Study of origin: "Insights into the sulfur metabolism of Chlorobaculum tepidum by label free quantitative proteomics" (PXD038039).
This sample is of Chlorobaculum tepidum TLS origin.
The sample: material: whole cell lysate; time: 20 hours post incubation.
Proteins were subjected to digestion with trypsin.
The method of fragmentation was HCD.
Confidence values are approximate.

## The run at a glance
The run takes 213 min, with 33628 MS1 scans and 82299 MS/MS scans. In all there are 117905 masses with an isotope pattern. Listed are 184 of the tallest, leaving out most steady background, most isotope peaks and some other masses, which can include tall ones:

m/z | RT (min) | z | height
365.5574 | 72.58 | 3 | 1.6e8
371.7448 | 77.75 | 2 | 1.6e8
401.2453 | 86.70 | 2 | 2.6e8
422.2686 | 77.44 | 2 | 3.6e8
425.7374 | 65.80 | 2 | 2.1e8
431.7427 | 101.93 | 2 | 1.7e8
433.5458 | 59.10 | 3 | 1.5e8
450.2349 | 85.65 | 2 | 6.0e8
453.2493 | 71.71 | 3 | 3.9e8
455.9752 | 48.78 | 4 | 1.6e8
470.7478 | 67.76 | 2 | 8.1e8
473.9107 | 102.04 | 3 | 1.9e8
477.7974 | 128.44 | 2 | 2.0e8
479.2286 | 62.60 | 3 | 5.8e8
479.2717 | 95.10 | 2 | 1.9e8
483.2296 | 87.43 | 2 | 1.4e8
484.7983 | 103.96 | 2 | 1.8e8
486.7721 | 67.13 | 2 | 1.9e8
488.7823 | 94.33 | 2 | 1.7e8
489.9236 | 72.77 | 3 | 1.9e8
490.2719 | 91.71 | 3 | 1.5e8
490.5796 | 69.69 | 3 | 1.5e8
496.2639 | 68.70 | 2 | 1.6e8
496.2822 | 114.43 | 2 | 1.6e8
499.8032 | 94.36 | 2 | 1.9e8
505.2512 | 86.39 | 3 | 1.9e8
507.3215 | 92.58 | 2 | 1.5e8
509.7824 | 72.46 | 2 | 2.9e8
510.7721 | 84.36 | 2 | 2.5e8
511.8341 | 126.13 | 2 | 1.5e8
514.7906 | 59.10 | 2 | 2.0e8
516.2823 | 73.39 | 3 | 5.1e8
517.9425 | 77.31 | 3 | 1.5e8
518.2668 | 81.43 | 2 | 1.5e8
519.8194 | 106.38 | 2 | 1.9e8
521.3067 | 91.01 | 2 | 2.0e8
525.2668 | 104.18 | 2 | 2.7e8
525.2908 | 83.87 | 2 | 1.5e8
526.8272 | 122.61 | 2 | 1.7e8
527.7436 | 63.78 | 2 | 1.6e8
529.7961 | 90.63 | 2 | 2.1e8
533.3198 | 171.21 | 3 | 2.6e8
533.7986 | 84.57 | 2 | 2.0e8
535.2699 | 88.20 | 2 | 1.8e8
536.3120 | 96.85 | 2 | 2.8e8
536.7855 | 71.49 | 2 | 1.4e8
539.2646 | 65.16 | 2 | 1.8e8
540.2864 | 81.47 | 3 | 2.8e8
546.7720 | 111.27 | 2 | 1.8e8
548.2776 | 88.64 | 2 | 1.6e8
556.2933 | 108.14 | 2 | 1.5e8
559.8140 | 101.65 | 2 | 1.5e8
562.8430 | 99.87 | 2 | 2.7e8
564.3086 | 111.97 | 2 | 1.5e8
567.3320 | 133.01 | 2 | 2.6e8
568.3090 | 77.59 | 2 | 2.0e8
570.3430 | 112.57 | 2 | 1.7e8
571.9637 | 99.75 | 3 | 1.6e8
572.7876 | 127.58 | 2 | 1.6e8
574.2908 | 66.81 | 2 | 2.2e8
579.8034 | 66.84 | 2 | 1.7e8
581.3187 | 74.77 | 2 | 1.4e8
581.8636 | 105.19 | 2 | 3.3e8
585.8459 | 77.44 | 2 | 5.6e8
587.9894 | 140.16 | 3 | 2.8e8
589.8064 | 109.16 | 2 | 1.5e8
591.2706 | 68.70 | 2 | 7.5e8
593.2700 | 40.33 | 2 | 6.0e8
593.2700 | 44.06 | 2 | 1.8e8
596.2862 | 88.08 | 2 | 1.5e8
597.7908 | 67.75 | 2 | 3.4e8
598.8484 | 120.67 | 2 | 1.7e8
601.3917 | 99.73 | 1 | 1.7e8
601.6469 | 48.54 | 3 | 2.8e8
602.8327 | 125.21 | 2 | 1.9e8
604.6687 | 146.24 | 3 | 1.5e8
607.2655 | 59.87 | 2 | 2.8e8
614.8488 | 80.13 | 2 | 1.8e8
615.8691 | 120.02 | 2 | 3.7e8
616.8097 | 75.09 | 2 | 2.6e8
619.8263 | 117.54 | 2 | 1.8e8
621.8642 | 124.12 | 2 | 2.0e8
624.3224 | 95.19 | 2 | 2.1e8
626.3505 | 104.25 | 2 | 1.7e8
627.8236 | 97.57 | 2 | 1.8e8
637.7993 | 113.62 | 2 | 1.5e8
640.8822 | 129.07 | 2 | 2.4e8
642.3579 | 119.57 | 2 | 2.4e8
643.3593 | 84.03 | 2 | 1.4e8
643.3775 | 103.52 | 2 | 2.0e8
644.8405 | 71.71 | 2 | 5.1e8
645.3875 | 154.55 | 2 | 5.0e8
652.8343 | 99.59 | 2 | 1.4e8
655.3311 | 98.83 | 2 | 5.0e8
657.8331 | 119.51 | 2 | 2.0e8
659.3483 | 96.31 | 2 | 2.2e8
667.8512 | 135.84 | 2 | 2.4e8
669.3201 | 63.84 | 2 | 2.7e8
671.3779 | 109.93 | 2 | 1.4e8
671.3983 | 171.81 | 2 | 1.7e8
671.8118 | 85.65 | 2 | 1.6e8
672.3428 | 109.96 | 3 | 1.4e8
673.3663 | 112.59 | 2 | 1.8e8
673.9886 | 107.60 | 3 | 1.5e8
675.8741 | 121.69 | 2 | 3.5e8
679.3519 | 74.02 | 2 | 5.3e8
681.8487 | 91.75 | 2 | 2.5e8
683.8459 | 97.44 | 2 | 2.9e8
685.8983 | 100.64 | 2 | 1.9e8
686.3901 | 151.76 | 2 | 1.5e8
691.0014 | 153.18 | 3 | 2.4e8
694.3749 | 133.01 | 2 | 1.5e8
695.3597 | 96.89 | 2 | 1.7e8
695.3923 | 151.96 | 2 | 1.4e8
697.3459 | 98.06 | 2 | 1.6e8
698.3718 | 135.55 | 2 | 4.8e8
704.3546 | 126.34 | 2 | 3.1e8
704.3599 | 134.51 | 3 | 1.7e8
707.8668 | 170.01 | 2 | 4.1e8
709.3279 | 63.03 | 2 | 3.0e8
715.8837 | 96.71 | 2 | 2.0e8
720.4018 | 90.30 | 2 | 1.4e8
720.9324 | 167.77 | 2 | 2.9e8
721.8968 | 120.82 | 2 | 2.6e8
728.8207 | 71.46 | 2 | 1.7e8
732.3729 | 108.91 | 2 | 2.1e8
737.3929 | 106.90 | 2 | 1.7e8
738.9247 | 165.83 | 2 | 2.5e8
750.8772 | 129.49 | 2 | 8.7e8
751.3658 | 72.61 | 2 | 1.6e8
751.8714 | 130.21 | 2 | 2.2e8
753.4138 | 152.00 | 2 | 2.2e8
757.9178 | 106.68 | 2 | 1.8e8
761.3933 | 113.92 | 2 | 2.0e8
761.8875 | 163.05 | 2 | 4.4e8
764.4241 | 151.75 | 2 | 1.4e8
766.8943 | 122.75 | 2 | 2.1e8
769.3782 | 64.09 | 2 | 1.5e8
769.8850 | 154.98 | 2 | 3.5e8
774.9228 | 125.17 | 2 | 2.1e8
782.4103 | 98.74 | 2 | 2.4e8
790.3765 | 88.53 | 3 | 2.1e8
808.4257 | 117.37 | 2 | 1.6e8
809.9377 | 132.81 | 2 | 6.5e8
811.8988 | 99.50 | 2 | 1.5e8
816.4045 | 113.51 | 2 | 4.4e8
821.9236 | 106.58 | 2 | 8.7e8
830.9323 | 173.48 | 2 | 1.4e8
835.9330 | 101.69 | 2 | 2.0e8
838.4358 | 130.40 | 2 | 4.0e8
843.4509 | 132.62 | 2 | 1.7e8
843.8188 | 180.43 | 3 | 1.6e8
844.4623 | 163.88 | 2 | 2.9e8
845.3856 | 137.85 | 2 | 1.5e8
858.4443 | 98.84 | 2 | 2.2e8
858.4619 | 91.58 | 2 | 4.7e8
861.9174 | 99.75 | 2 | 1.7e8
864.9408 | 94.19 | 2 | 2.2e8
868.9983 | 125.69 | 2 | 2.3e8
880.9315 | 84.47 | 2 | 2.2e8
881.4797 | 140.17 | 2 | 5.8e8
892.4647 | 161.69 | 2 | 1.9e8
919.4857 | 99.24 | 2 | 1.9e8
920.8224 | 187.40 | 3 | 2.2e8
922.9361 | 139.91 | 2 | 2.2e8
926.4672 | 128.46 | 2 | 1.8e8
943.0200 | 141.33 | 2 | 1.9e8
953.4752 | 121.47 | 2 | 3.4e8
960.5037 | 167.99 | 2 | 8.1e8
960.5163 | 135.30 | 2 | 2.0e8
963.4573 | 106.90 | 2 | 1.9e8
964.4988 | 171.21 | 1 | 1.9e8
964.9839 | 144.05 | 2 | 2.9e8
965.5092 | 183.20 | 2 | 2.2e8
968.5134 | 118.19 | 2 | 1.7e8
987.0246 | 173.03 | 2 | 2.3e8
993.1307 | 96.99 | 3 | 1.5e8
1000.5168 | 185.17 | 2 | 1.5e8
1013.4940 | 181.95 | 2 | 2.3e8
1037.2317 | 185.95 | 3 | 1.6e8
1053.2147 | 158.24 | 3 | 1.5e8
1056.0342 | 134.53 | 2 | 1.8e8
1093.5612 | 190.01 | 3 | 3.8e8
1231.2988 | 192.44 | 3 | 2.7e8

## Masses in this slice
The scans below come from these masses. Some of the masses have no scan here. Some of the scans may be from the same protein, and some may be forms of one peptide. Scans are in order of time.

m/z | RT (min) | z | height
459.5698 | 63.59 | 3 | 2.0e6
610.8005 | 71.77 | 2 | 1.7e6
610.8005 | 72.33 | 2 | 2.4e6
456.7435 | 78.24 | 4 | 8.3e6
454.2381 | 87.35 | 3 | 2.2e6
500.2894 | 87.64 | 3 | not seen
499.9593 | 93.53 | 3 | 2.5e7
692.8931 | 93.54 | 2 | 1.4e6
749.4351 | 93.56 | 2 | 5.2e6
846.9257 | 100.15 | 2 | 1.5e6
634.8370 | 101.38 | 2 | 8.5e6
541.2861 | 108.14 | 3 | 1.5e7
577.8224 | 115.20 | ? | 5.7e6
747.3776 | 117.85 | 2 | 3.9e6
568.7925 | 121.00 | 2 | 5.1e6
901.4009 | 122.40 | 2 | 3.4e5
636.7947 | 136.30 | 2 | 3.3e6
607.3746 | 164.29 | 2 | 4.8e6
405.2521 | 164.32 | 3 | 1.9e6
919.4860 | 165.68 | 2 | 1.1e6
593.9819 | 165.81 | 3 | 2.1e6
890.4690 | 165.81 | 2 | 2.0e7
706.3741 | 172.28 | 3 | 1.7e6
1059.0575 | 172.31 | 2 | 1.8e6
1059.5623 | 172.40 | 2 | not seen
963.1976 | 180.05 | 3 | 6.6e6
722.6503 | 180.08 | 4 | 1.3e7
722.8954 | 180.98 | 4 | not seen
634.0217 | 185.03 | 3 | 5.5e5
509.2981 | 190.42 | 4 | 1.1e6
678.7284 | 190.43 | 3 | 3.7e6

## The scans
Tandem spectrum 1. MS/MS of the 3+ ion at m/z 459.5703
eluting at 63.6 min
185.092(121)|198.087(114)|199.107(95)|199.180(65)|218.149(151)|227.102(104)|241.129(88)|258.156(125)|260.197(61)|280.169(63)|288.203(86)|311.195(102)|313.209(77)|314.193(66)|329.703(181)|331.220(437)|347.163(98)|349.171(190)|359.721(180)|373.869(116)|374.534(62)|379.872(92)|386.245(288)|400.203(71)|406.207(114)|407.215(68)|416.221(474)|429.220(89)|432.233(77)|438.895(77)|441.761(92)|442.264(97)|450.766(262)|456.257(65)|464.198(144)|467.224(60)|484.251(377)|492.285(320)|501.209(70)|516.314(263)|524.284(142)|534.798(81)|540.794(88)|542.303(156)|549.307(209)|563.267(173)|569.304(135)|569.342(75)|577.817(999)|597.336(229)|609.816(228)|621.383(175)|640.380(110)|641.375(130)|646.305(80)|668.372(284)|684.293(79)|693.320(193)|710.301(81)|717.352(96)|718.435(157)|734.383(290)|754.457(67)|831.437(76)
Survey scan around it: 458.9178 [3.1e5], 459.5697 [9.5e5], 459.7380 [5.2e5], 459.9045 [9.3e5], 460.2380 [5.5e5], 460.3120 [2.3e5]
Peaks accounted for: {"331.220": "y2", "280.169": "y4^2", "329.703": "y5^2", "386.245": "y6^2", "450.766": "y7^2", "524.284": "y8^2", "609.816": "y10^2", "313.209": "y2-H2O", "314.193": "y2-NH3", "429.220": "y3-NH3", "542.303": "y4-NH3", "641.375": "y5-NH3", "754.457": "y6-NH3", "441.761": "y7-H2O^2", "492.285": "y8-CH4SO^2", "577.817": "y10-CH4SO^2", "198.087": "b3-H2O", "442.264": "y7-H2O^2 M+1"}
What it could be:
1) GTGNM(ox)ELVLDRR: 99%
Protein: Transcription termination factor Rho (rho, Q8KFQ8)

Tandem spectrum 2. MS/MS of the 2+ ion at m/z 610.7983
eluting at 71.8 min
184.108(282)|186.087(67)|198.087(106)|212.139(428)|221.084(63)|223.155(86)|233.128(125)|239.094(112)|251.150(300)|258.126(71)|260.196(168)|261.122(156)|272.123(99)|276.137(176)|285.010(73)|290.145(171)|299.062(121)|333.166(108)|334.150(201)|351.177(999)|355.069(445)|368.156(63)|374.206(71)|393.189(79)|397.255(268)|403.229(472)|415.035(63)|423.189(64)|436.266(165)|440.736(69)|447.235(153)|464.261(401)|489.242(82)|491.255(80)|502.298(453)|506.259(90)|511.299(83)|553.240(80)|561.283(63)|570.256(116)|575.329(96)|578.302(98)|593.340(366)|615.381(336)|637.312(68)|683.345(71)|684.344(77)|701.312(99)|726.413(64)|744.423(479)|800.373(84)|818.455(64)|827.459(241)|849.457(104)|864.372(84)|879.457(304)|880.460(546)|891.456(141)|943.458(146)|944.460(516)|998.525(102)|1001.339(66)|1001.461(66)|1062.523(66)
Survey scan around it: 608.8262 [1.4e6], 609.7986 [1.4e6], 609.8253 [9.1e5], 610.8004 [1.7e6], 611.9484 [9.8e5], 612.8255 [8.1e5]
Peaks accounted for: {"290.145": "y2", "403.229": "y3", "502.298": "y4", "615.381": "y5", "744.423": "y6", "891.456": "y7", "1062.523": "y9", "726.413": "y6-H2O", "827.459": "y7-CH4SO", "998.525": "y9-CH4SO", "198.087": "b3-H2O"}
What it could be:
1) GTGNM(ox)ELVLDR: 99%
Protein: Transcription termination factor Rho (rho, Q8KFQ8)
Apparently also in the isolation window: M(ox)KPYIFM(ox)EK (2+, m/z 609.80): b2 276.137, y3 423.189, y4 570.256, y5 683.345, y7 943.458

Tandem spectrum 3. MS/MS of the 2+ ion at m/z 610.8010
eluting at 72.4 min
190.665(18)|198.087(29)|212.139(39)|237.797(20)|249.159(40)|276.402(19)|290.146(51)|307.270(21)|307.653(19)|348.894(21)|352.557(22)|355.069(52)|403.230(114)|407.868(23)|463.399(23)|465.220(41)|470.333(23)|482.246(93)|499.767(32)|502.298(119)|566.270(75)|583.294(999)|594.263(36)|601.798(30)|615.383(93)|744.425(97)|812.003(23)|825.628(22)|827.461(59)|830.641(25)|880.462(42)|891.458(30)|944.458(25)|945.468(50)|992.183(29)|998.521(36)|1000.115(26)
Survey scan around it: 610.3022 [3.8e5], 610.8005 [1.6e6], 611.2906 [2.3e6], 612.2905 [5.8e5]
Same precursor as scan 2. The peaks in common include that scan's y2, y3, y4, y5, y6 and y7.
Peaks accounted for: {"290.146": "y2", "403.230": "y3", "502.298": "y4", "615.383": "y5", "744.425": "y6", "891.458": "y7", "827.461": "y7-CH4SO", "998.521": "y9-CH4SO", "198.087": "b3-H2O", "601.798": "p-H2O^2"}
What it could be:
1) GTGNM(ox)ELVLDR: 99%
Protein: Transcription termination factor Rho (rho, Q8KFQ8)

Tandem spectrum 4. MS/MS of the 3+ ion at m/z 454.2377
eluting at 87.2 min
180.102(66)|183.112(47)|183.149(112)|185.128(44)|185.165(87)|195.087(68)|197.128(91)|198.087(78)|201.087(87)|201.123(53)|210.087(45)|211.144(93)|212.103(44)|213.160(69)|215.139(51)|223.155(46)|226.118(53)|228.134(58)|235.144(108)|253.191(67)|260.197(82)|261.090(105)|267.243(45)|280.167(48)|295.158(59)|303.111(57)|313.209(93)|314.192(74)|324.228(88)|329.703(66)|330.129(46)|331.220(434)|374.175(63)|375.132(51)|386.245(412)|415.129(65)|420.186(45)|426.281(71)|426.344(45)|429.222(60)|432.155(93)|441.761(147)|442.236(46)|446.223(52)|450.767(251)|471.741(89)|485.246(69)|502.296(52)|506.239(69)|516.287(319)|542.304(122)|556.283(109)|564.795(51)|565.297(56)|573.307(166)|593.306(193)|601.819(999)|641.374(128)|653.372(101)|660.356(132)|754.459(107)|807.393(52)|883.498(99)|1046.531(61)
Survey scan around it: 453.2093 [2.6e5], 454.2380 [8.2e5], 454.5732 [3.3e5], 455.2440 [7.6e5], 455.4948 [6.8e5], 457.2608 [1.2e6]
Against scan 1, this peptide measures about 16.00 Da lighter. Shared peaks include that scan's y2, y4^2, y5^2, y6^2 and y7^2. Moved by the same mass, divided by the ion's charge: that scan's y8^2 to 516.287, y10^2 to 601.819.
Peaks accounted for: {"331.220": "y2", "280.167": "y4^2", "329.703": "y5^2", "386.245": "y6^2", "450.767": "y7^2", "516.287": "y8^2", "573.307": "y9^2", "601.819": "y10^2", "313.209": "y2-H2O", "314.192": "y2-NH3", "429.222": "y3-NH3", "542.304": "y4-NH3", "641.374": "y5-NH3", "754.459": "y6-NH3", "883.498": "y7-NH3", "441.761": "y7-H2O^2", "564.795": "y9-NH3^2", "593.306": "y10-NH3^2", "198.087": "b3-H2O", "185.165": "LV-CO internal", "213.160": "LV internal", "261.090": "ME internal", "303.111": "GNM internal", "374.175": "MEL internal", "375.132": "NME internal", "432.155": "GNME internal", "565.297": "y9-NH3^2 M+1"}
What it could be:
1) GTGNMELVLDRR: 99%
Protein: Transcription termination factor Rho (rho, Q8KFQ8)

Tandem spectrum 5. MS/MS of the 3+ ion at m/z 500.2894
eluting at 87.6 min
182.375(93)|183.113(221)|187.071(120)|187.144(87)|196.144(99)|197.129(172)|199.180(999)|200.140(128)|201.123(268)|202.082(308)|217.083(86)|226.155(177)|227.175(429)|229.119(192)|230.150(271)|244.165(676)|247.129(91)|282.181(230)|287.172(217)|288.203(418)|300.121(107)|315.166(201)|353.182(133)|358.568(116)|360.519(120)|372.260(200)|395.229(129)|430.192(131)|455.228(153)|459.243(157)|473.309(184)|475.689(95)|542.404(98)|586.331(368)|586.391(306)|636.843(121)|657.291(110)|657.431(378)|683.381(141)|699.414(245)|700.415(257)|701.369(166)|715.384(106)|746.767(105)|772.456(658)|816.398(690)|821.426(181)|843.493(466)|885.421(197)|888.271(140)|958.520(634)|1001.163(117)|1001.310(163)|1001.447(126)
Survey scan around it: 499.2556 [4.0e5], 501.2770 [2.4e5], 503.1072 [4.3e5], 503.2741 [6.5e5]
Peaks accounted for: {"244.165": "y2", "372.260": "y3", "473.309": "y4", "586.391": "y5", "657.431": "y6", "772.456": "y7", "843.493": "y8", "958.520": "y9", "636.843": "y13^2", "227.175": "b2", "226.155": "y2-H2O", "199.180": "a2", "202.082": "SGG internal", "315.166": "LSGG internal"}
What it could be:
1) ILSGGIDAN(deam)ALTKPK: 99%
Protein: Transcription termination factor Rho (rho, Q8KFQ8)

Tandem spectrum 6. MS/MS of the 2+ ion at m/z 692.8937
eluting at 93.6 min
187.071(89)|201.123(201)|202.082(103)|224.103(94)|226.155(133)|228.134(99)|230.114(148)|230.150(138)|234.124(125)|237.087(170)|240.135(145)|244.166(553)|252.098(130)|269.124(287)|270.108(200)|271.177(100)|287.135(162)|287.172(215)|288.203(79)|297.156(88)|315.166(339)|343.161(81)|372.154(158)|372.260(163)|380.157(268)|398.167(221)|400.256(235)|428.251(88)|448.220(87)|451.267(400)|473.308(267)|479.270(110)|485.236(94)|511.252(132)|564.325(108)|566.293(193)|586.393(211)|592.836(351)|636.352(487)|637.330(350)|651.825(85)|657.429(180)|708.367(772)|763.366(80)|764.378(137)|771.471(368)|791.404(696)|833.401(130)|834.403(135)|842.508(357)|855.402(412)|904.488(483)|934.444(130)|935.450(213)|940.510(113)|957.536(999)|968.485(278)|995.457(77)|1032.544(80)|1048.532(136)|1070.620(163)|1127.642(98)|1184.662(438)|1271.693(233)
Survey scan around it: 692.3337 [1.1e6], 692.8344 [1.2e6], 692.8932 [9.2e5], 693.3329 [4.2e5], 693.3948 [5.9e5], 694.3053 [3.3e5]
Relative to scan 5, this peptide measures about 114.07 Da lighter. The peaks in common include scan 5's y2, y3, y4, y5 and y6.
Peaks accounted for: {"244.166": "y2", "372.260": "y3", "473.308": "y4", "586.393": "y5", "657.429": "y6", "771.471": "y7", "842.508": "y8", "957.536": "y9", "479.270": "y9^2", "1070.620": "y10", "1127.642": "y11", "564.325": "y11^2", "1184.662": "y12", "592.836": "y12^2", "1271.693": "y13", "636.352": "y13^2", "201.123": "b2", "315.166": "b4", "428.251": "b5", "226.155": "y2-H2O", "940.510": "y9-NH3", "240.135": "b3-H2O", "297.156": "b4-H2O", "230.150": "a3", "287.172": "a4", "400.256": "a5", "187.071": "DA internal", "202.082": "SGG internal", "228.134": "GGI internal", "343.161": "GGID internal", "372.154": "DANA internal"}
What it could be:
1) LSGGIDANALTKPK: 99%
Protein: Transcription termination factor Rho (rho, Q8KFQ8)

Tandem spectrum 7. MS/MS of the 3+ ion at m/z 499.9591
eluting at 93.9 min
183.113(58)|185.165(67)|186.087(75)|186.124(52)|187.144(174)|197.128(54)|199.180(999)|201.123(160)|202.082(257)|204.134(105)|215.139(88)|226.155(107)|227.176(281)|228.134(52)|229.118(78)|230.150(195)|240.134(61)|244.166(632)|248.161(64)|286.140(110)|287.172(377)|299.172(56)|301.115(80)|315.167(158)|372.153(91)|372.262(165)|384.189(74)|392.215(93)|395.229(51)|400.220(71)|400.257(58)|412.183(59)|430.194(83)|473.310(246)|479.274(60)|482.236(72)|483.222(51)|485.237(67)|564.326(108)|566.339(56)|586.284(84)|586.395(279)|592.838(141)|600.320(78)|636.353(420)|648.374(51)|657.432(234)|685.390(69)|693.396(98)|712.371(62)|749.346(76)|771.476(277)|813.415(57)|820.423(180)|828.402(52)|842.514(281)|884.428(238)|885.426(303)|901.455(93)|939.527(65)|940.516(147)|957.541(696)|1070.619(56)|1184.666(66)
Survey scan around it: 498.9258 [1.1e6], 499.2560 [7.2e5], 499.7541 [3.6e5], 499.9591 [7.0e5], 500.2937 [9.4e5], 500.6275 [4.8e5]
Relative to scan 5, the neutral mass is about 0.99 Da lighter. The peaks in common include scan 5's b2, y2, y3, y4, y5 and y6. Shifted by that mass, divided by the ion's charge: that scan's y7 to 771.476, y8 to 842.514, y9 to 957.541, y13^2 to 636.353.
Peaks accounted for: {"244.166": "y2", "372.262": "y3", "473.310": "y4", "586.395": "y5", "657.432": "y6", "771.476": "y7", "842.514": "y8", "957.541": "y9", "479.274": "y9^2", "1070.619": "y10", "564.326": "y11^2", "1184.666": "y12", "592.838": "y12^2", "636.353": "y13^2", "227.176": "b2", "226.155": "y2-H2O", "939.527": "y9-H2O", "940.516": "y9-NH3", "199.180": "a2", "183.113": "LS-H2O internal", "186.087": "AN internal", "187.144": "LT-CO internal", "197.128": "LT-H2O internal", "201.123": "LS internal", "202.082": "SGG internal", "215.139": "LT internal", "228.134": "GGI internal", "229.118": "ID internal", "230.150": "TK internal", "286.140": "GID internal", "299.172": "NAL internal", "301.115": "DAN internal", "315.167": "LSGG internal", "372.153": "DANA internal", "400.220": "NALT internal"}
What it could be:
1) ILSGGIDANALTKPK: 99%
Protein: Transcription termination factor Rho (rho, Q8KFQ8)

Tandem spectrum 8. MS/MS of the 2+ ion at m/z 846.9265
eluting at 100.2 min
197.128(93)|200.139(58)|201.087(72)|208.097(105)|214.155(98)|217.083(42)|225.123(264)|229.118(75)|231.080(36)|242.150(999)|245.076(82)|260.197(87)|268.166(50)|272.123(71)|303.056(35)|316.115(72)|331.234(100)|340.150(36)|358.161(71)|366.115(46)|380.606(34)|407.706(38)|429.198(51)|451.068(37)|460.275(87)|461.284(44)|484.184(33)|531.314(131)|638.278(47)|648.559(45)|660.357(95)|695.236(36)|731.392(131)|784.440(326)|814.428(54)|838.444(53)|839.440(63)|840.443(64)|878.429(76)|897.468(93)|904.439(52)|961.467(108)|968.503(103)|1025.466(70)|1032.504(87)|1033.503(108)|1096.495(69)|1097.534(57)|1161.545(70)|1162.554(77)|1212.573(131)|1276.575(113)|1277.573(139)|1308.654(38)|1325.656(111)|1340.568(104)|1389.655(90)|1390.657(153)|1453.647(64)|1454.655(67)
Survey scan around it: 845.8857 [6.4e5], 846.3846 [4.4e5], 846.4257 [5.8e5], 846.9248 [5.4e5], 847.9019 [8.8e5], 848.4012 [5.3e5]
Peaks accounted for: -
What it could be: no peptide assigned
Part of the spectrum fits: LQIDEAM(ox)M(ox)AEAEALK (2+, m/z 847.90): b2 242.150, y2 260.197, y3 331.234, y4 460.275, y5 531.314, y6 660.357, y7 731.392, y8 878.429, y9 1025.466, y10 1096.495, y12 1340.568, y13 1453.647

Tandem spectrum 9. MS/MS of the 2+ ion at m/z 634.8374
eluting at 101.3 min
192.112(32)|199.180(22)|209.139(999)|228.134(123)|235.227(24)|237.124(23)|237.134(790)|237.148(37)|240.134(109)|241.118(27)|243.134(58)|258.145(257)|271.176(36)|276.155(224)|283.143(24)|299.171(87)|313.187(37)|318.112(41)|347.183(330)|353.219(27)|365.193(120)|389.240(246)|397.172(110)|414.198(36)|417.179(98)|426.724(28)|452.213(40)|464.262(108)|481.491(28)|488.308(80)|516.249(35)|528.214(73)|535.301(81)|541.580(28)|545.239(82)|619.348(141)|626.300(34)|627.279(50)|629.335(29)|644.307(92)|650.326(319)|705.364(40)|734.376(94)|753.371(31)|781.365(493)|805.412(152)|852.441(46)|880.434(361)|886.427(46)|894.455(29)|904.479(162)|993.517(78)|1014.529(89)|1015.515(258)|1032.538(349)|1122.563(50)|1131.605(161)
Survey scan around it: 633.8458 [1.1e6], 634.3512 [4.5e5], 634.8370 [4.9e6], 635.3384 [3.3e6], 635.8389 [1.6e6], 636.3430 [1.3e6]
Peaks accounted for: {"276.155": "y2", "389.240": "y3", "488.308": "y4", "619.348": "y5", "734.376": "y6", "805.412": "y7", "904.479": "y8", "1032.538": "y9", "1131.605": "y10", "237.134": "b2", "365.193": "b3", "464.262": "b4", "535.301": "b5", "650.326": "b6", "781.365": "b7", "880.434": "b8", "993.517": "b9", "1122.563": "b10", "258.145": "y2-H2O", "1014.529": "y9-H2O", "1015.515": "y9-NH3", "347.183": "b3-H2O", "209.139": "a2", "753.371": "a7", "852.441": "a8", "228.134": "VQ internal", "243.134": "LE internal", "299.171": "QVA internal", "318.112": "ADM internal", "414.198": "QVAD internal", "417.179": "VADM internal"}
What it could be:
1) HVQVADMVLEK: 99%
Protein: Transcription termination factor Rho (rho, Q8KFQ8)

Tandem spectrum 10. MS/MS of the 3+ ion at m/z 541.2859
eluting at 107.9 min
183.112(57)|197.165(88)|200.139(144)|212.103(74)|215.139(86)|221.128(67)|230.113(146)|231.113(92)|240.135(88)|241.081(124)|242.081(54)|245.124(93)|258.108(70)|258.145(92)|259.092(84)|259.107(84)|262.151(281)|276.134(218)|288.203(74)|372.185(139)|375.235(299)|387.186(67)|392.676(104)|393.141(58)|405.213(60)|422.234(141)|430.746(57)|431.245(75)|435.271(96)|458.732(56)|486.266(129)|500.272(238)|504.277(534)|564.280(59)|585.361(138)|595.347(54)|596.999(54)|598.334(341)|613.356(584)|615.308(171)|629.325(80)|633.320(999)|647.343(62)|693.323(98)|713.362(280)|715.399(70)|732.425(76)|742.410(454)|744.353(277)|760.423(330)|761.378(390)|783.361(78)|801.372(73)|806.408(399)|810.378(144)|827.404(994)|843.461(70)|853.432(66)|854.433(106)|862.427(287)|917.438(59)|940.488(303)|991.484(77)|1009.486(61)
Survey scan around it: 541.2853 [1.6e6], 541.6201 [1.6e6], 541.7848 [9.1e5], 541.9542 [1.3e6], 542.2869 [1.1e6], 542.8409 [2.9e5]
Peaks accounted for: {"262.151": "y2", "375.235": "y3", "504.277": "y4", "633.320": "y5", "761.378": "y6", "862.427": "y7", "1009.486": "y8", "258.145": "b2", "387.186": "b3", "500.272": "b4", "613.356": "b5", "760.423": "b6", "245.124": "y2-NH3", "486.266": "y4-H2O", "615.308": "y5-H2O", "744.353": "y6-NH3", "372.185": "y6-H2O^2", "991.484": "y8-H2O", "240.135": "b2-H2O", "595.347": "b5-H2O", "742.410": "b6-H2O", "843.461": "b7-H2O", "422.234": "b7-H2O^2", "585.361": "a5", "732.425": "a6", "212.103": "TQ-H2O internal", "230.113": "TQ internal", "241.081": "EE-H2O internal", "258.108": "QE internal", "259.092": "EE internal"}
What it could be:
1) KEELLFTQEELSR: 99%
Protein: Transcription termination factor Rho (rho, Q8KFQ8)
Apparently also in the isolation window: AAINDYFIR (2+, m/z 541.79): y2 288.203, y3 435.271, y4 598.334, y5 713.362, y6 827.404, y7 940.488

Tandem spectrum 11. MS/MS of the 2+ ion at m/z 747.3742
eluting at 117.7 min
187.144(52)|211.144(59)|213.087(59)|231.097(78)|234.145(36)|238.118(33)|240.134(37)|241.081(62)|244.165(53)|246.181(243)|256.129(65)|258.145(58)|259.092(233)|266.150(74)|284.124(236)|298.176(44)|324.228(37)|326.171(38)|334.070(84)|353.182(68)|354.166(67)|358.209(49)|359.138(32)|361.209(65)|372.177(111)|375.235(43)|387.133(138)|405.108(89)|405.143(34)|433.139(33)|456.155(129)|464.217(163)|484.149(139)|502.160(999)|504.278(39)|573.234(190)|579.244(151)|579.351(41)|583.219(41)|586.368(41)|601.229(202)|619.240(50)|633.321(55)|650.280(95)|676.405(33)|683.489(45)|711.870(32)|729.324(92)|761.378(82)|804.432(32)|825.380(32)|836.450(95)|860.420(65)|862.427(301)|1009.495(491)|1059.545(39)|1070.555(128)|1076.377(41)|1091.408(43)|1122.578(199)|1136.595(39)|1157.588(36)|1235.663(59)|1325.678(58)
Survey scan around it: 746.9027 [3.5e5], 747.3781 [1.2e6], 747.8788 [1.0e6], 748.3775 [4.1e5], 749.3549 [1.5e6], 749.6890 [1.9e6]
Relative to scan 10, this peptide measures about 128.10 Da lighter. Recurring here: scan 10's y3, y4, y5, y6, y7 and y8. Shifted by that mass: scan 10's b3 to 259.092 (b2 here), b4 to 372.177 (b3 here).
Peaks accounted for: {"375.235": "y3", "504.278": "y4", "633.321": "y5", "761.378": "y6", "862.427": "y7", "1009.495": "y8", "1122.578": "y9", "1235.663": "y10", "259.092": "b2", "372.177": "b3", "358.209": "y3-NH3", "241.081": "b2-H2O", "354.166": "b3-H2O", "231.097": "a2"}
What it could be:
1) EELLFTQEELSR: 99%
Protein: Transcription termination factor Rho (rho, Q8KFQ8)

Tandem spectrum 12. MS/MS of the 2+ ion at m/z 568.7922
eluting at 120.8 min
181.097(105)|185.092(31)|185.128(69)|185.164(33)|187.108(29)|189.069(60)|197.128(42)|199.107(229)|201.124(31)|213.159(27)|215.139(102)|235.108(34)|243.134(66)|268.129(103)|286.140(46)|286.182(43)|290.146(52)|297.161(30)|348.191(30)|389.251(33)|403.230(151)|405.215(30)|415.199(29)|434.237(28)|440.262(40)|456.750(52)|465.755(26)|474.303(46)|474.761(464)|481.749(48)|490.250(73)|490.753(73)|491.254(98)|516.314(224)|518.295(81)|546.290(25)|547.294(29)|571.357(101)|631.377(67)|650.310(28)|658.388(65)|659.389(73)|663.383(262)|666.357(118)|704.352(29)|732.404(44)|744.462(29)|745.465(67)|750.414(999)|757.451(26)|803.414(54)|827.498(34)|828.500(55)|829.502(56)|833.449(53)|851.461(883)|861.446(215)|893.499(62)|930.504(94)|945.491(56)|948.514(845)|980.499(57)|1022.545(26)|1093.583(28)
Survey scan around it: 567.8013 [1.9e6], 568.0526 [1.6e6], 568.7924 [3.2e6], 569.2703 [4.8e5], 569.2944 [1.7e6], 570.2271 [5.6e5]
Peaks accounted for: {"290.146": "y2", "403.230": "y3", "516.314": "y4", "663.383": "y5", "750.414": "y6", "851.461": "y7", "948.514": "y8", "474.761": "y8^2", "189.069": "b2", "732.404": "y6-H2O", "833.449": "y7-H2O", "930.504": "y8-H2O", "465.755": "y8-H2O^2", "181.097": "PT-H2O internal", "199.107": "PT internal", "235.108": "SF internal", "268.129": "PTS-H2O internal", "286.140": "PTS internal", "348.191": "SFL internal", "546.290": "PTSFL internal"}
What it could be:
1) GMPTSFLIDR: 99%
Protein: Thiol:disulfide interchange protein DsbE, putative (CT1072, Q8KDH8)
Apparently also in the isolation window: LEM(ox)LLETLR (2+, m/z 567.32): b2 243.134, y3 389.251, y4 518.295, y5 631.377, y6 744.462

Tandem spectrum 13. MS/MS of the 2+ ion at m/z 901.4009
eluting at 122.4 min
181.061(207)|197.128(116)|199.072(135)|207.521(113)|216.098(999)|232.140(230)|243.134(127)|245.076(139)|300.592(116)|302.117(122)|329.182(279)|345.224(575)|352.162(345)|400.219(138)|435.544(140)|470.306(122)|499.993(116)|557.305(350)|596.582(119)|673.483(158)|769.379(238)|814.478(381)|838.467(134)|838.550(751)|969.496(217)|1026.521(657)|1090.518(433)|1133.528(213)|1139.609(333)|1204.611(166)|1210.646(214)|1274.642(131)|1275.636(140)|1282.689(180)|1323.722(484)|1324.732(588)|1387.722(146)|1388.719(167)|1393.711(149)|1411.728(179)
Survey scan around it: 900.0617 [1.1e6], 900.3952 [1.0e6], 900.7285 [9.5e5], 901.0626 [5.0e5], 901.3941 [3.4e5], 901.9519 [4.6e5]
Peaks accounted for: -
What it could be: not identified
Part of the spectrum fits: SQIEAALGTVM(ox)EPDLGR (2+, m/z 901.95): b2 216.098, y2 232.140, b3 329.182, y3 345.224, y5 557.305, y10 1090.518, y12 1274.642

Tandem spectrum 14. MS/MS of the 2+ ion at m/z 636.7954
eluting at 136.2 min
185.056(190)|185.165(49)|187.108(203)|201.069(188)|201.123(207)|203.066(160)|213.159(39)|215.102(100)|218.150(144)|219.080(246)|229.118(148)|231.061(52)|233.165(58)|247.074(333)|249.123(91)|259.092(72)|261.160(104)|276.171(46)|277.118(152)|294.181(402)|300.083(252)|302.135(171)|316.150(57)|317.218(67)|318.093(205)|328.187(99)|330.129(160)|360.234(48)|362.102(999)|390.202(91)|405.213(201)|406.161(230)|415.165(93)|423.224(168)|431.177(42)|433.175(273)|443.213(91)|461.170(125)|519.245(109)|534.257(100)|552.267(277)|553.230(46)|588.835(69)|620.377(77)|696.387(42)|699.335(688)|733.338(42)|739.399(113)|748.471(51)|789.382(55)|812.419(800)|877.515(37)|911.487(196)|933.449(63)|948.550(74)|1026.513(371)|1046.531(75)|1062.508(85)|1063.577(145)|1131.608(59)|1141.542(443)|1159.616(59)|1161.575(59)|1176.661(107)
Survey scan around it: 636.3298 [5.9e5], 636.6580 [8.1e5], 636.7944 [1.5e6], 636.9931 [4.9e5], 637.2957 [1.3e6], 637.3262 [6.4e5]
Peaks accounted for: {"294.181": "y2", "423.224": "y3", "552.267": "y4", "699.335": "y5", "812.419": "y6", "911.487": "y7", "1026.513": "y8", "1141.542": "y9", "247.074": "b2", "362.102": "b3", "461.170": "b4", "276.171": "y2-H2O", "405.213": "y3-H2O", "534.257": "y4-H2O", "219.080": "a2", "433.175": "a4", "185.165": "VI-CO internal", "187.108": "DV-CO internal", "213.159": "VI internal", "215.102": "DV internal", "231.061": "DD internal", "233.165": "IF-CO internal", "249.123": "FE-CO internal", "259.092": "EE internal", "261.160": "IF internal", "277.118": "FE internal", "328.187": "DVI internal", "330.129": "DDV internal", "390.202": "IFE internal", "406.161": "FEE internal", "443.213": "DDVI internal", "519.245": "IFEE internal", "553.230": "FEEF internal"}
What it could be:
1) MDDVIFEEFK: 99%
Protein: Transcription termination factor Rho (rho, Q8KFQ8)
Apparently also in the isolation window: DSDISDVLDAEKGFVVAK (3+, m/z 636.66): b2 203.066, y2 218.150, y3 317.218, b3 318.093, b4 431.177, y6 620.377, y7 748.471, y8 877.515, y9 948.550, y10 1063.577, y11 1176.661

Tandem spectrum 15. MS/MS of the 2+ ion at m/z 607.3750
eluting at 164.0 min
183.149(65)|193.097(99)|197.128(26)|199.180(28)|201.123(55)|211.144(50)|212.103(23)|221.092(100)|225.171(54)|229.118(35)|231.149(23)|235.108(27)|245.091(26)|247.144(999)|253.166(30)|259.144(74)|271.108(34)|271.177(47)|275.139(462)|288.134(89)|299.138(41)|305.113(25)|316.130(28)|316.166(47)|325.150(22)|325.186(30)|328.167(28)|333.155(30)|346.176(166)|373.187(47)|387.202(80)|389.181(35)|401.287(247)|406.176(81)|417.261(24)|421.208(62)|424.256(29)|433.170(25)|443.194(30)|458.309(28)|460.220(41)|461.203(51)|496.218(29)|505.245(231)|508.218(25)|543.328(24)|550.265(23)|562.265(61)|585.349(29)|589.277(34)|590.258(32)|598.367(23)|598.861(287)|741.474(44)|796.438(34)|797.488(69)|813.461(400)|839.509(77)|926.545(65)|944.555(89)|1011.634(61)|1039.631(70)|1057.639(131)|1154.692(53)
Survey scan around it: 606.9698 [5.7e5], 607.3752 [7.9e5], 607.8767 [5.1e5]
Peaks accounted for: {"401.287": "y3", "797.488": "y7", "944.555": "y8", "1057.639": "y9", "417.261": "b3", "585.349": "b5", "813.461": "b7", "926.545": "b8", "1039.631": "b9", "271.177": "y2-NH3", "253.166": "b2-NH3", "796.438": "b7-NH3", "1011.634": "a9", "598.367": "p-H2O^2", "598.861": "p-NH3^2", "316.166": "FPA internal"}
What it could be:
1) RIFPAIDILR: 99%
Protein: Transcription termination factor Rho (rho, Q8KFQ8)

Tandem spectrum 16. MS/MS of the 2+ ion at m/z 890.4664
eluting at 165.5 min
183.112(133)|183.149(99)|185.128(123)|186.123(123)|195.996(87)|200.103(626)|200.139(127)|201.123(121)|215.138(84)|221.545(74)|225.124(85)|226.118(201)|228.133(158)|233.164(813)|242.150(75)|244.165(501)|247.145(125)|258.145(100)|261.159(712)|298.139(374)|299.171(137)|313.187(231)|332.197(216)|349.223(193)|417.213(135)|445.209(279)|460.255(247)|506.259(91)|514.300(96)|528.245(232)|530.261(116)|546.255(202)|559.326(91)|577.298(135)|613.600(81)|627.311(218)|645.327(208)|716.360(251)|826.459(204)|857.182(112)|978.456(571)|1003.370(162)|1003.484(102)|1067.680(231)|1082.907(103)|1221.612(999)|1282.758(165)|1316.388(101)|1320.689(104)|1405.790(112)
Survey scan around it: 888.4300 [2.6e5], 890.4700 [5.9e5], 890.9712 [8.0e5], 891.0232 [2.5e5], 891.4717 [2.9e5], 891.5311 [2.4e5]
Peaks accounted for: {"244.165": "y2", "506.259": "y4", "577.298": "y5", "1221.612": "y11", "1320.689": "y12", "261.159": "b2", "332.197": "b3", "460.255": "b4", "559.326": "b5", "716.360": "y13-NH3^2", "233.164": "a2", "298.139": "PAE internal", "299.171": "AQV internal", "313.187": "LAQ internal", "445.209": "PAEF internal", "546.255": "PAEFT internal", "645.327": "PAEFTV internal"}
What it could be:
1) FLAQVPAEFTVAFDPK: 90%
Protein: Thiol:disulfide interchange protein DsbE, putative (CT1072, Q8KDH8)

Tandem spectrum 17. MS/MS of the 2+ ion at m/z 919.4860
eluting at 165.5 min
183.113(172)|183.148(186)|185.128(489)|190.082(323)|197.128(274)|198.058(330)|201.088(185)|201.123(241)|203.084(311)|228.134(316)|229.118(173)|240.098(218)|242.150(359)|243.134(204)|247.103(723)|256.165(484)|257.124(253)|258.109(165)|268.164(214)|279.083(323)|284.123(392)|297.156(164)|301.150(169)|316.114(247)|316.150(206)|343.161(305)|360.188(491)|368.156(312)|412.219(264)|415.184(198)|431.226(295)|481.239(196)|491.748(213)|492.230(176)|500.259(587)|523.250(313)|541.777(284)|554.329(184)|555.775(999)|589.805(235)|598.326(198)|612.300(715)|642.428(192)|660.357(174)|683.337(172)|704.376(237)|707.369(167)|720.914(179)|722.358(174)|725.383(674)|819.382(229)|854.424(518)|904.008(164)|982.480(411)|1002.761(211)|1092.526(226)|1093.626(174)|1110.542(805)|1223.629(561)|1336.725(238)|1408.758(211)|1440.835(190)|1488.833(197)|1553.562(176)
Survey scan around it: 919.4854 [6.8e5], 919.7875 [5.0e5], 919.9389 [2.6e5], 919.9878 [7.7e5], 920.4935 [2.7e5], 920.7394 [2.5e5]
Peaks accounted for: {"190.082": "y2", "247.103": "y3", "360.188": "y4", "431.226": "y5", "284.123": "b3", "412.219": "b4", "612.300": "b6", "725.383": "b7", "854.424": "b8", "982.480": "b9", "491.748": "b9^2", "1110.542": "b10", "555.775": "b10^2", "1223.629": "b11", "1336.725": "b12", "704.376": "b13^2", "343.161": "y4-NH3", "598.326": "y7-NH3", "1408.758": "y14-H2O", "523.250": "b5-H2O", "707.369": "b7-H2O", "1092.526": "b10-H2O", "185.128": "AL internal", "201.088": "EA internal", "228.134": "LGG internal", "240.098": "EQ-H2O internal", "242.150": "QI internal", "243.134": "LE internal", "256.165": "LAA internal", "257.124": "QQ internal", "258.109": "EQ internal"}
What it could be:
1) PADKEALEQQILAALGGN: 99%
Protein: Thiol:disulfide interchange protein DsbE, putative (CT1072, Q8KDH8)

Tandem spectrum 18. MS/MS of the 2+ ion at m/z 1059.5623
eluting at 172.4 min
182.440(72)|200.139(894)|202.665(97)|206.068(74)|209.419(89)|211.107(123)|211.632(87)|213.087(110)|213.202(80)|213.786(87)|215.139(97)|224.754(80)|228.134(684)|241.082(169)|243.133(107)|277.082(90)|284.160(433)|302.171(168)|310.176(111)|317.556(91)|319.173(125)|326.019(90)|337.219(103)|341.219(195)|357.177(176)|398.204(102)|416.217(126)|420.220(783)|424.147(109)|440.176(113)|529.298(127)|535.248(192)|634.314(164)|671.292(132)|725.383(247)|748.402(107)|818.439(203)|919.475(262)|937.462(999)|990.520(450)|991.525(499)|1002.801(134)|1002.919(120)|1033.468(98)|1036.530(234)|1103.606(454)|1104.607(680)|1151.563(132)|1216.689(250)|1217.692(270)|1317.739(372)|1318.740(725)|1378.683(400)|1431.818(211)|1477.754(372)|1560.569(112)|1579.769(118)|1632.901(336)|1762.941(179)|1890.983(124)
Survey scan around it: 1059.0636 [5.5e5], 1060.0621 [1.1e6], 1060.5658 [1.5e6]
Peaks accounted for: {"319.173": "y3", "420.220": "y4", "535.248": "y5", "634.314": "y6", "818.439": "y8", "990.520": "y10", "1103.606": "y11", "1216.689": "y12", "1317.739": "y13", "228.134": "b2", "357.177": "b3", "211.107": "b2-NH3", "200.139": "a2", "284.160": "SLT-H2O internal", "302.171": "SLT internal", "991.525": "y10 M+1", "1104.607": "y11 M+1", "1217.692": "y12 M+1", "1318.740": "y13 M+1"}
What it could be:
1) NIEEGGSLTIIATALVDTGSR selected as M+1: 99%
Protein: Transcription termination factor Rho (rho, Q8KFQ8)

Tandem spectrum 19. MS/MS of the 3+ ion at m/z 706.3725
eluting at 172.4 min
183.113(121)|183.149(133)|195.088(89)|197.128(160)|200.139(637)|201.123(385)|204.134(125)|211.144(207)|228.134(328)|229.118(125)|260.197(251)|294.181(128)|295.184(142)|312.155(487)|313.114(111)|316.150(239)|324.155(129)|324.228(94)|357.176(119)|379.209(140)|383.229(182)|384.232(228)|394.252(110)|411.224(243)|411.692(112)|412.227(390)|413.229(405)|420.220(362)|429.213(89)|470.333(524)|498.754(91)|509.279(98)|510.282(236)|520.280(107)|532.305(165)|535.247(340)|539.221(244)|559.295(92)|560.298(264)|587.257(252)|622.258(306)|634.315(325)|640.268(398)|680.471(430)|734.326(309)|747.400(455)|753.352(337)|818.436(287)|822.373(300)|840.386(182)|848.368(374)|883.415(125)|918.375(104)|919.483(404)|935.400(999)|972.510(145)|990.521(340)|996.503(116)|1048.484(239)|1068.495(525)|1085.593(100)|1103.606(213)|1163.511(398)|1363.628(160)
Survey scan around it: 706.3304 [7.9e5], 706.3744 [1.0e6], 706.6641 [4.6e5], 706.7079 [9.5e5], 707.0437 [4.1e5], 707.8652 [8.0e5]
Peaks accounted for: {"420.220": "y4", "535.247": "y5", "634.315": "y6", "747.400": "y7", "818.436": "y8", "919.483": "y9", "990.521": "y10", "1103.606": "y11", "228.134": "b2", "357.176": "b3", "972.510": "y10-H2O", "1085.593": "y11-H2O", "883.415": "b9-H2O", "996.503": "b10-H2O", "200.139": "a2", "316.150": "VDT internal"}
What it could be:
1) NIEEGGSLTIIATALVDTGSR: 99%
Protein: Transcription termination factor Rho (rho, Q8KFQ8)

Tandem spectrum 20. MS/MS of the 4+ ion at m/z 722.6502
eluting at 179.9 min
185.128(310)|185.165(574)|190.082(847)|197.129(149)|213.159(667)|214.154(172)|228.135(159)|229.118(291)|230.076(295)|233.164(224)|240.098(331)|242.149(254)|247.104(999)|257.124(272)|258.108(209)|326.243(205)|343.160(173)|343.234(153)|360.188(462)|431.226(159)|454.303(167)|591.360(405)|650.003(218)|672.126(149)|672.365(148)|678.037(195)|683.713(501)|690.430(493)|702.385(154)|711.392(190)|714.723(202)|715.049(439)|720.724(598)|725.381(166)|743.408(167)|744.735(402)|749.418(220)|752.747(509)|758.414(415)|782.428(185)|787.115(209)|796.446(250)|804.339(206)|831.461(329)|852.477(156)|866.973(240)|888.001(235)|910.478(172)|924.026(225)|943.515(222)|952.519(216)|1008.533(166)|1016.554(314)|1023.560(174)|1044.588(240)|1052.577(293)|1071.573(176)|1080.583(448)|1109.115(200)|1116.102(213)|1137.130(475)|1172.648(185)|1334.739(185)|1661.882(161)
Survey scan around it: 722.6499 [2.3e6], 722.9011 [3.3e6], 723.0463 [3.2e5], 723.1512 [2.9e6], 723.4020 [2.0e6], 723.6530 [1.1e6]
Against scan 17, this peptide measures about 1049.61 Da heavier. The peaks in common include that scan's y2, y3, y4 and y5. Moved by the same mass, divided by the ion's charge: that scan's b9^2 to 1016.554 (b18^2 here), b10^2 to 1080.583 (b19^2 here).
Peaks accounted for: {"190.082": "y2", "247.104": "y3", "360.188": "y4", "431.226": "y5", "213.159": "b2", "326.243": "b3", "454.303": "b4", "591.360": "b5", "690.430": "b6", "831.461": "b15^2", "888.001": "b16^2", "952.519": "b17^2", "1016.554": "b18^2", "678.037": "b18^3", "1080.583": "b19^2", "720.724": "b19^3", "1137.130": "b20^2", "758.414": "b20^3", "230.076": "y3-NH3", "343.160": "y4-NH3", "910.478": "y18-H2O^2", "943.515": "b17-H2O^2", "1071.573": "b19-H2O^2", "185.165": "a2", "185.128": "AL internal", "214.154": "LQ-CO internal", "228.135": "LGG internal", "240.098": "EQ-H2O internal", "242.149": "LQ internal", "257.124": "QQ internal", "258.108": "EQ internal"}
What it could be:
1) VLLQHVGFRPADKEALEQQILAALGGN: 99%
Protein: Thiol:disulfide interchange protein DsbE, putative (CT1072, Q8KDH8)

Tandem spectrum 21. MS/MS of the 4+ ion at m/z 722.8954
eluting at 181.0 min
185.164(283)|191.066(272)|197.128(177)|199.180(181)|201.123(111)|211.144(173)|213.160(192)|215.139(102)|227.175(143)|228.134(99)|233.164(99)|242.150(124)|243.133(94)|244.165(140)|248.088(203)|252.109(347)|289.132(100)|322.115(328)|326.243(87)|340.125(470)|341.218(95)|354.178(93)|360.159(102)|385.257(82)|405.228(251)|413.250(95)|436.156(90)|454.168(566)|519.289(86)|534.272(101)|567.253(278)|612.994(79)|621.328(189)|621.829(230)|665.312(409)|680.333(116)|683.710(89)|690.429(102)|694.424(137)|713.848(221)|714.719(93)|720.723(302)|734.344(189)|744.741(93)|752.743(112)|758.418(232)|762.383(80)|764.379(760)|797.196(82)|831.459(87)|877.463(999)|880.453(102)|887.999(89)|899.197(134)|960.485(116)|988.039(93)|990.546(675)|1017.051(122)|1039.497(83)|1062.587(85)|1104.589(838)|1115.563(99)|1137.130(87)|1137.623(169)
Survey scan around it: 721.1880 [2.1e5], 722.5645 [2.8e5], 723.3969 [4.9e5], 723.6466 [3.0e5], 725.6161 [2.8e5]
Compared with scan 20, the neutral mass is about 0.98 Da heavier. Recurring here: that scan's b2, b3, b6, b15^2, b16^2, b19^3, b20^2 and b20^3. Shifted by that mass: that scan's y2 to 191.066, y3 to 248.088.
Peaks accounted for: {"191.066": "y2", "248.088": "y3", "213.160": "b2", "326.243": "b3", "690.429": "b6", "831.459": "b15^2", "887.999": "b16^2", "720.723": "b19^3", "1137.130": "b20^2", "758.418": "b20^3", "185.164": "a2", "1137.623": "b20^2 M+1"}
What it could be:
1) VLLQHVGFRPADKEALEQQILAALGGN(deam): 85%
Protein: Thiol:disulfide interchange protein DsbE, putative (CT1072, Q8KDH8)

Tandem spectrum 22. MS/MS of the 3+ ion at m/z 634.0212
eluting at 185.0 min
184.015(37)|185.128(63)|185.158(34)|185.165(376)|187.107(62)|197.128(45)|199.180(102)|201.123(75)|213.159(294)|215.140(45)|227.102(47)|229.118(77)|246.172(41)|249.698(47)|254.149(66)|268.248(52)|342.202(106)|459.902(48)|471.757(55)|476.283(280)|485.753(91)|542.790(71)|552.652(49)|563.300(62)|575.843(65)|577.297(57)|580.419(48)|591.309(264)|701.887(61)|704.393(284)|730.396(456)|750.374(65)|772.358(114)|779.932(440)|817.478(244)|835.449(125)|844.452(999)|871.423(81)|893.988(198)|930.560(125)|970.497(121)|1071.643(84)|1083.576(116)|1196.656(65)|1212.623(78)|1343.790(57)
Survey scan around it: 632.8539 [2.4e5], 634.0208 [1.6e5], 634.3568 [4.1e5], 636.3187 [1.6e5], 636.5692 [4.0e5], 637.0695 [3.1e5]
Peaks accounted for: {"476.283": "y4", "591.309": "y5", "704.393": "y6", "817.478": "y7", "930.560": "y8", "701.887": "y12^2", "730.396": "y13^2", "779.932": "y14^2", "844.452": "y15^2", "563.300": "y15^3", "893.988": "y16^2", "213.159": "b2", "342.202": "b3", "772.358": "b7", "871.423": "b8", "970.497": "b9", "485.753": "b9^2", "1083.576": "b10", "1196.656": "b11", "835.449": "y15-H2O^2", "185.165": "a2", "197.128": "IT-H2O internal", "201.123": "SI internal", "215.140": "IT internal", "229.118": "VE internal"}
What it could be:
1) LVEVGHDVVILLDSITR with a sodium ion in place of a proton (+21.982 Da) (unlocalised): 90%
Protein: Transcription termination factor Rho (rho, Q8KFQ8)

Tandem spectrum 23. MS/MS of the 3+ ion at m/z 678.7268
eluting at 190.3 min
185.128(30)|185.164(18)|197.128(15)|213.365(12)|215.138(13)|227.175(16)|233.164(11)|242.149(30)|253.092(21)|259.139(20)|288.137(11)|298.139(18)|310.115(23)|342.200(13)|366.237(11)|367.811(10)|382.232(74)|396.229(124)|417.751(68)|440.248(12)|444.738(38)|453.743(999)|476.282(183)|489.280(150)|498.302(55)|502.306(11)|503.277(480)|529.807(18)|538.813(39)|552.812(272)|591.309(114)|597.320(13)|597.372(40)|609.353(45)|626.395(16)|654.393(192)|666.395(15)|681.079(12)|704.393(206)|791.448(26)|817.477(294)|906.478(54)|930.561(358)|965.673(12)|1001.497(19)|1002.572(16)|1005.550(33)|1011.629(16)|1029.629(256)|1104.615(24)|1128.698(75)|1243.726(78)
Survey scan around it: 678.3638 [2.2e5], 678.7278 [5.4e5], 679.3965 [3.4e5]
Compared with scan 22, the neutral mass is about 134.12 Da heavier. Shared peaks include that scan's y4, y5, y6, y7 and y8. Moved by the same mass, divided by the ion's charge: scan 22's b7 to 906.478 (b8 here), b8 to 1005.550 (b9 here), b9 to 1104.615 (b10 here), b9^2 to 552.812 (b10^2 here).
Peaks accounted for: {"476.282": "y4", "591.309": "y5", "704.393": "y6", "817.477": "y7", "930.561": "y8", "1029.629": "y9", "1128.698": "y10", "1243.726": "y11", "498.302": "b4", "597.372": "b5", "654.393": "b6", "791.448": "b7", "396.229": "b7^2", "906.478": "b8", "453.743": "b8^2", "1005.550": "b9", "503.277": "b9^2", "1104.615": "b10", "552.812": "b10^2", "609.353": "b11^2", "259.139": "y2-NH3", "444.738": "b8-H2O^2", "626.395": "a6", "197.128": "IT-H2O internal", "215.138": "IT internal", "227.175": "IL internal", "253.092": "HD internal", "310.115": "GHD internal", "342.200": "LVE internal"}
What it could be:
1) RLVEVGHDVVILLDSITR: 99%
Protein: Transcription termination factor Rho (rho, Q8KFQ8)

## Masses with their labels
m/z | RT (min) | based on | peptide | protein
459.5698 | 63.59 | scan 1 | GTGNM(ox)ELVLDRR | rho
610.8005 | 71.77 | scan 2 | GTGNM(ox)ELVLDR | rho
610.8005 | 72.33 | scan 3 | GTGNM(ox)ELVLDR | rho
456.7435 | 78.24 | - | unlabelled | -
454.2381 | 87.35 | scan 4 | GTGNMELVLDRR | rho
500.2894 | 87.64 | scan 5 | ILSGGIDAN(deam)ALTKPK | rho
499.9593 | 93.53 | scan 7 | ILSGGIDANALTKPK | rho
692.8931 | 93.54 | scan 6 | LSGGIDANALTKPK | rho
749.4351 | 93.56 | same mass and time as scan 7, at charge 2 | ILSGGIDANALTKPK | rho
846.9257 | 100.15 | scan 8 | unlabelled | -
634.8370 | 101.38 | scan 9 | HVQVADMVLEK | rho
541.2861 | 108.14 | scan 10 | KEELLFTQEELSR | rho
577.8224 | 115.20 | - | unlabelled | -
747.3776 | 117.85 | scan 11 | EELLFTQEELSR | rho
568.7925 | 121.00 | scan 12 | GMPTSFLIDR | Thiol:disulfide interchange protein DsbE, putative (Q8KDH8)
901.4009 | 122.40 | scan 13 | unlabelled | -
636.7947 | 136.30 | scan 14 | MDDVIFEEFK | rho
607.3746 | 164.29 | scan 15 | RIFPAIDILR | rho
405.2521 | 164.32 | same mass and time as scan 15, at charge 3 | RIFPAIDILR | rho
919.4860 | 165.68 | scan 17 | PADKEALEQQILAALGGN | Thiol:disulfide interchange protein DsbE, putative (Q8KDH8)
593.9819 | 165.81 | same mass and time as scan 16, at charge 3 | FLAQVPAEFTVAFDPK | Thiol:disulfide interchange protein DsbE, putative (Q8KDH8)
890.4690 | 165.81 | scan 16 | FLAQVPAEFTVAFDPK | Thiol:disulfide interchange protein DsbE, putative (Q8KDH8)
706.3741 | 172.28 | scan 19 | NIEEGGSLTIIATALVDTGSR | rho
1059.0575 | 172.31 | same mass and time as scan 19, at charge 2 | NIEEGGSLTIIATALVDTGSR | rho
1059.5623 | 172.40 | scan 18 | NIEEGGSLTIIATALVDTGSR selected as M+1 | rho
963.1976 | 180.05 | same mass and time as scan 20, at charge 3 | VLLQHVGFRPADKEALEQQILAALGGN | Thiol:disulfide interchange protein DsbE, putative (Q8KDH8)
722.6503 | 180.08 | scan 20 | VLLQHVGFRPADKEALEQQILAALGGN | Thiol:disulfide interchange protein DsbE, putative (Q8KDH8)
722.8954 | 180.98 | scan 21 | VLLQHVGFRPADKEALEQQILAALGGN(deam) | Thiol:disulfide interchange protein DsbE, putative (Q8KDH8)
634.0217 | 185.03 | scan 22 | LVEVGHDVVILLDSITR plus a sodium ion in place of a proton (+21.982 Da), site not determined | rho
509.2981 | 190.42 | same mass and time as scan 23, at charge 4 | RLVEVGHDVVILLDSITR | rho
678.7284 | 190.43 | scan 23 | RLVEVGHDVVILLDSITR | rho

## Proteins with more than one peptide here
- Scans 1, 2, 3, 4, 5, 6, 7, 9, 10, 11, 14, 15, 18, 19, 22 and 23: 12 peptides of Transcription termination factor Rho (rho, Q8KFQ8). These scans cover residues 250-260, 263-280, 295-309, 317-359, 364-373 and 378-390 of its 429 residues.
- Scans 12, 16, 17, 20 and 21: 4 peptides of Thiol:disulfide interchange protein DsbE, putative (CT1072, Q8KDH8). These scans cover residues 105-120, 131-140 and 144-170 of its 170 residues.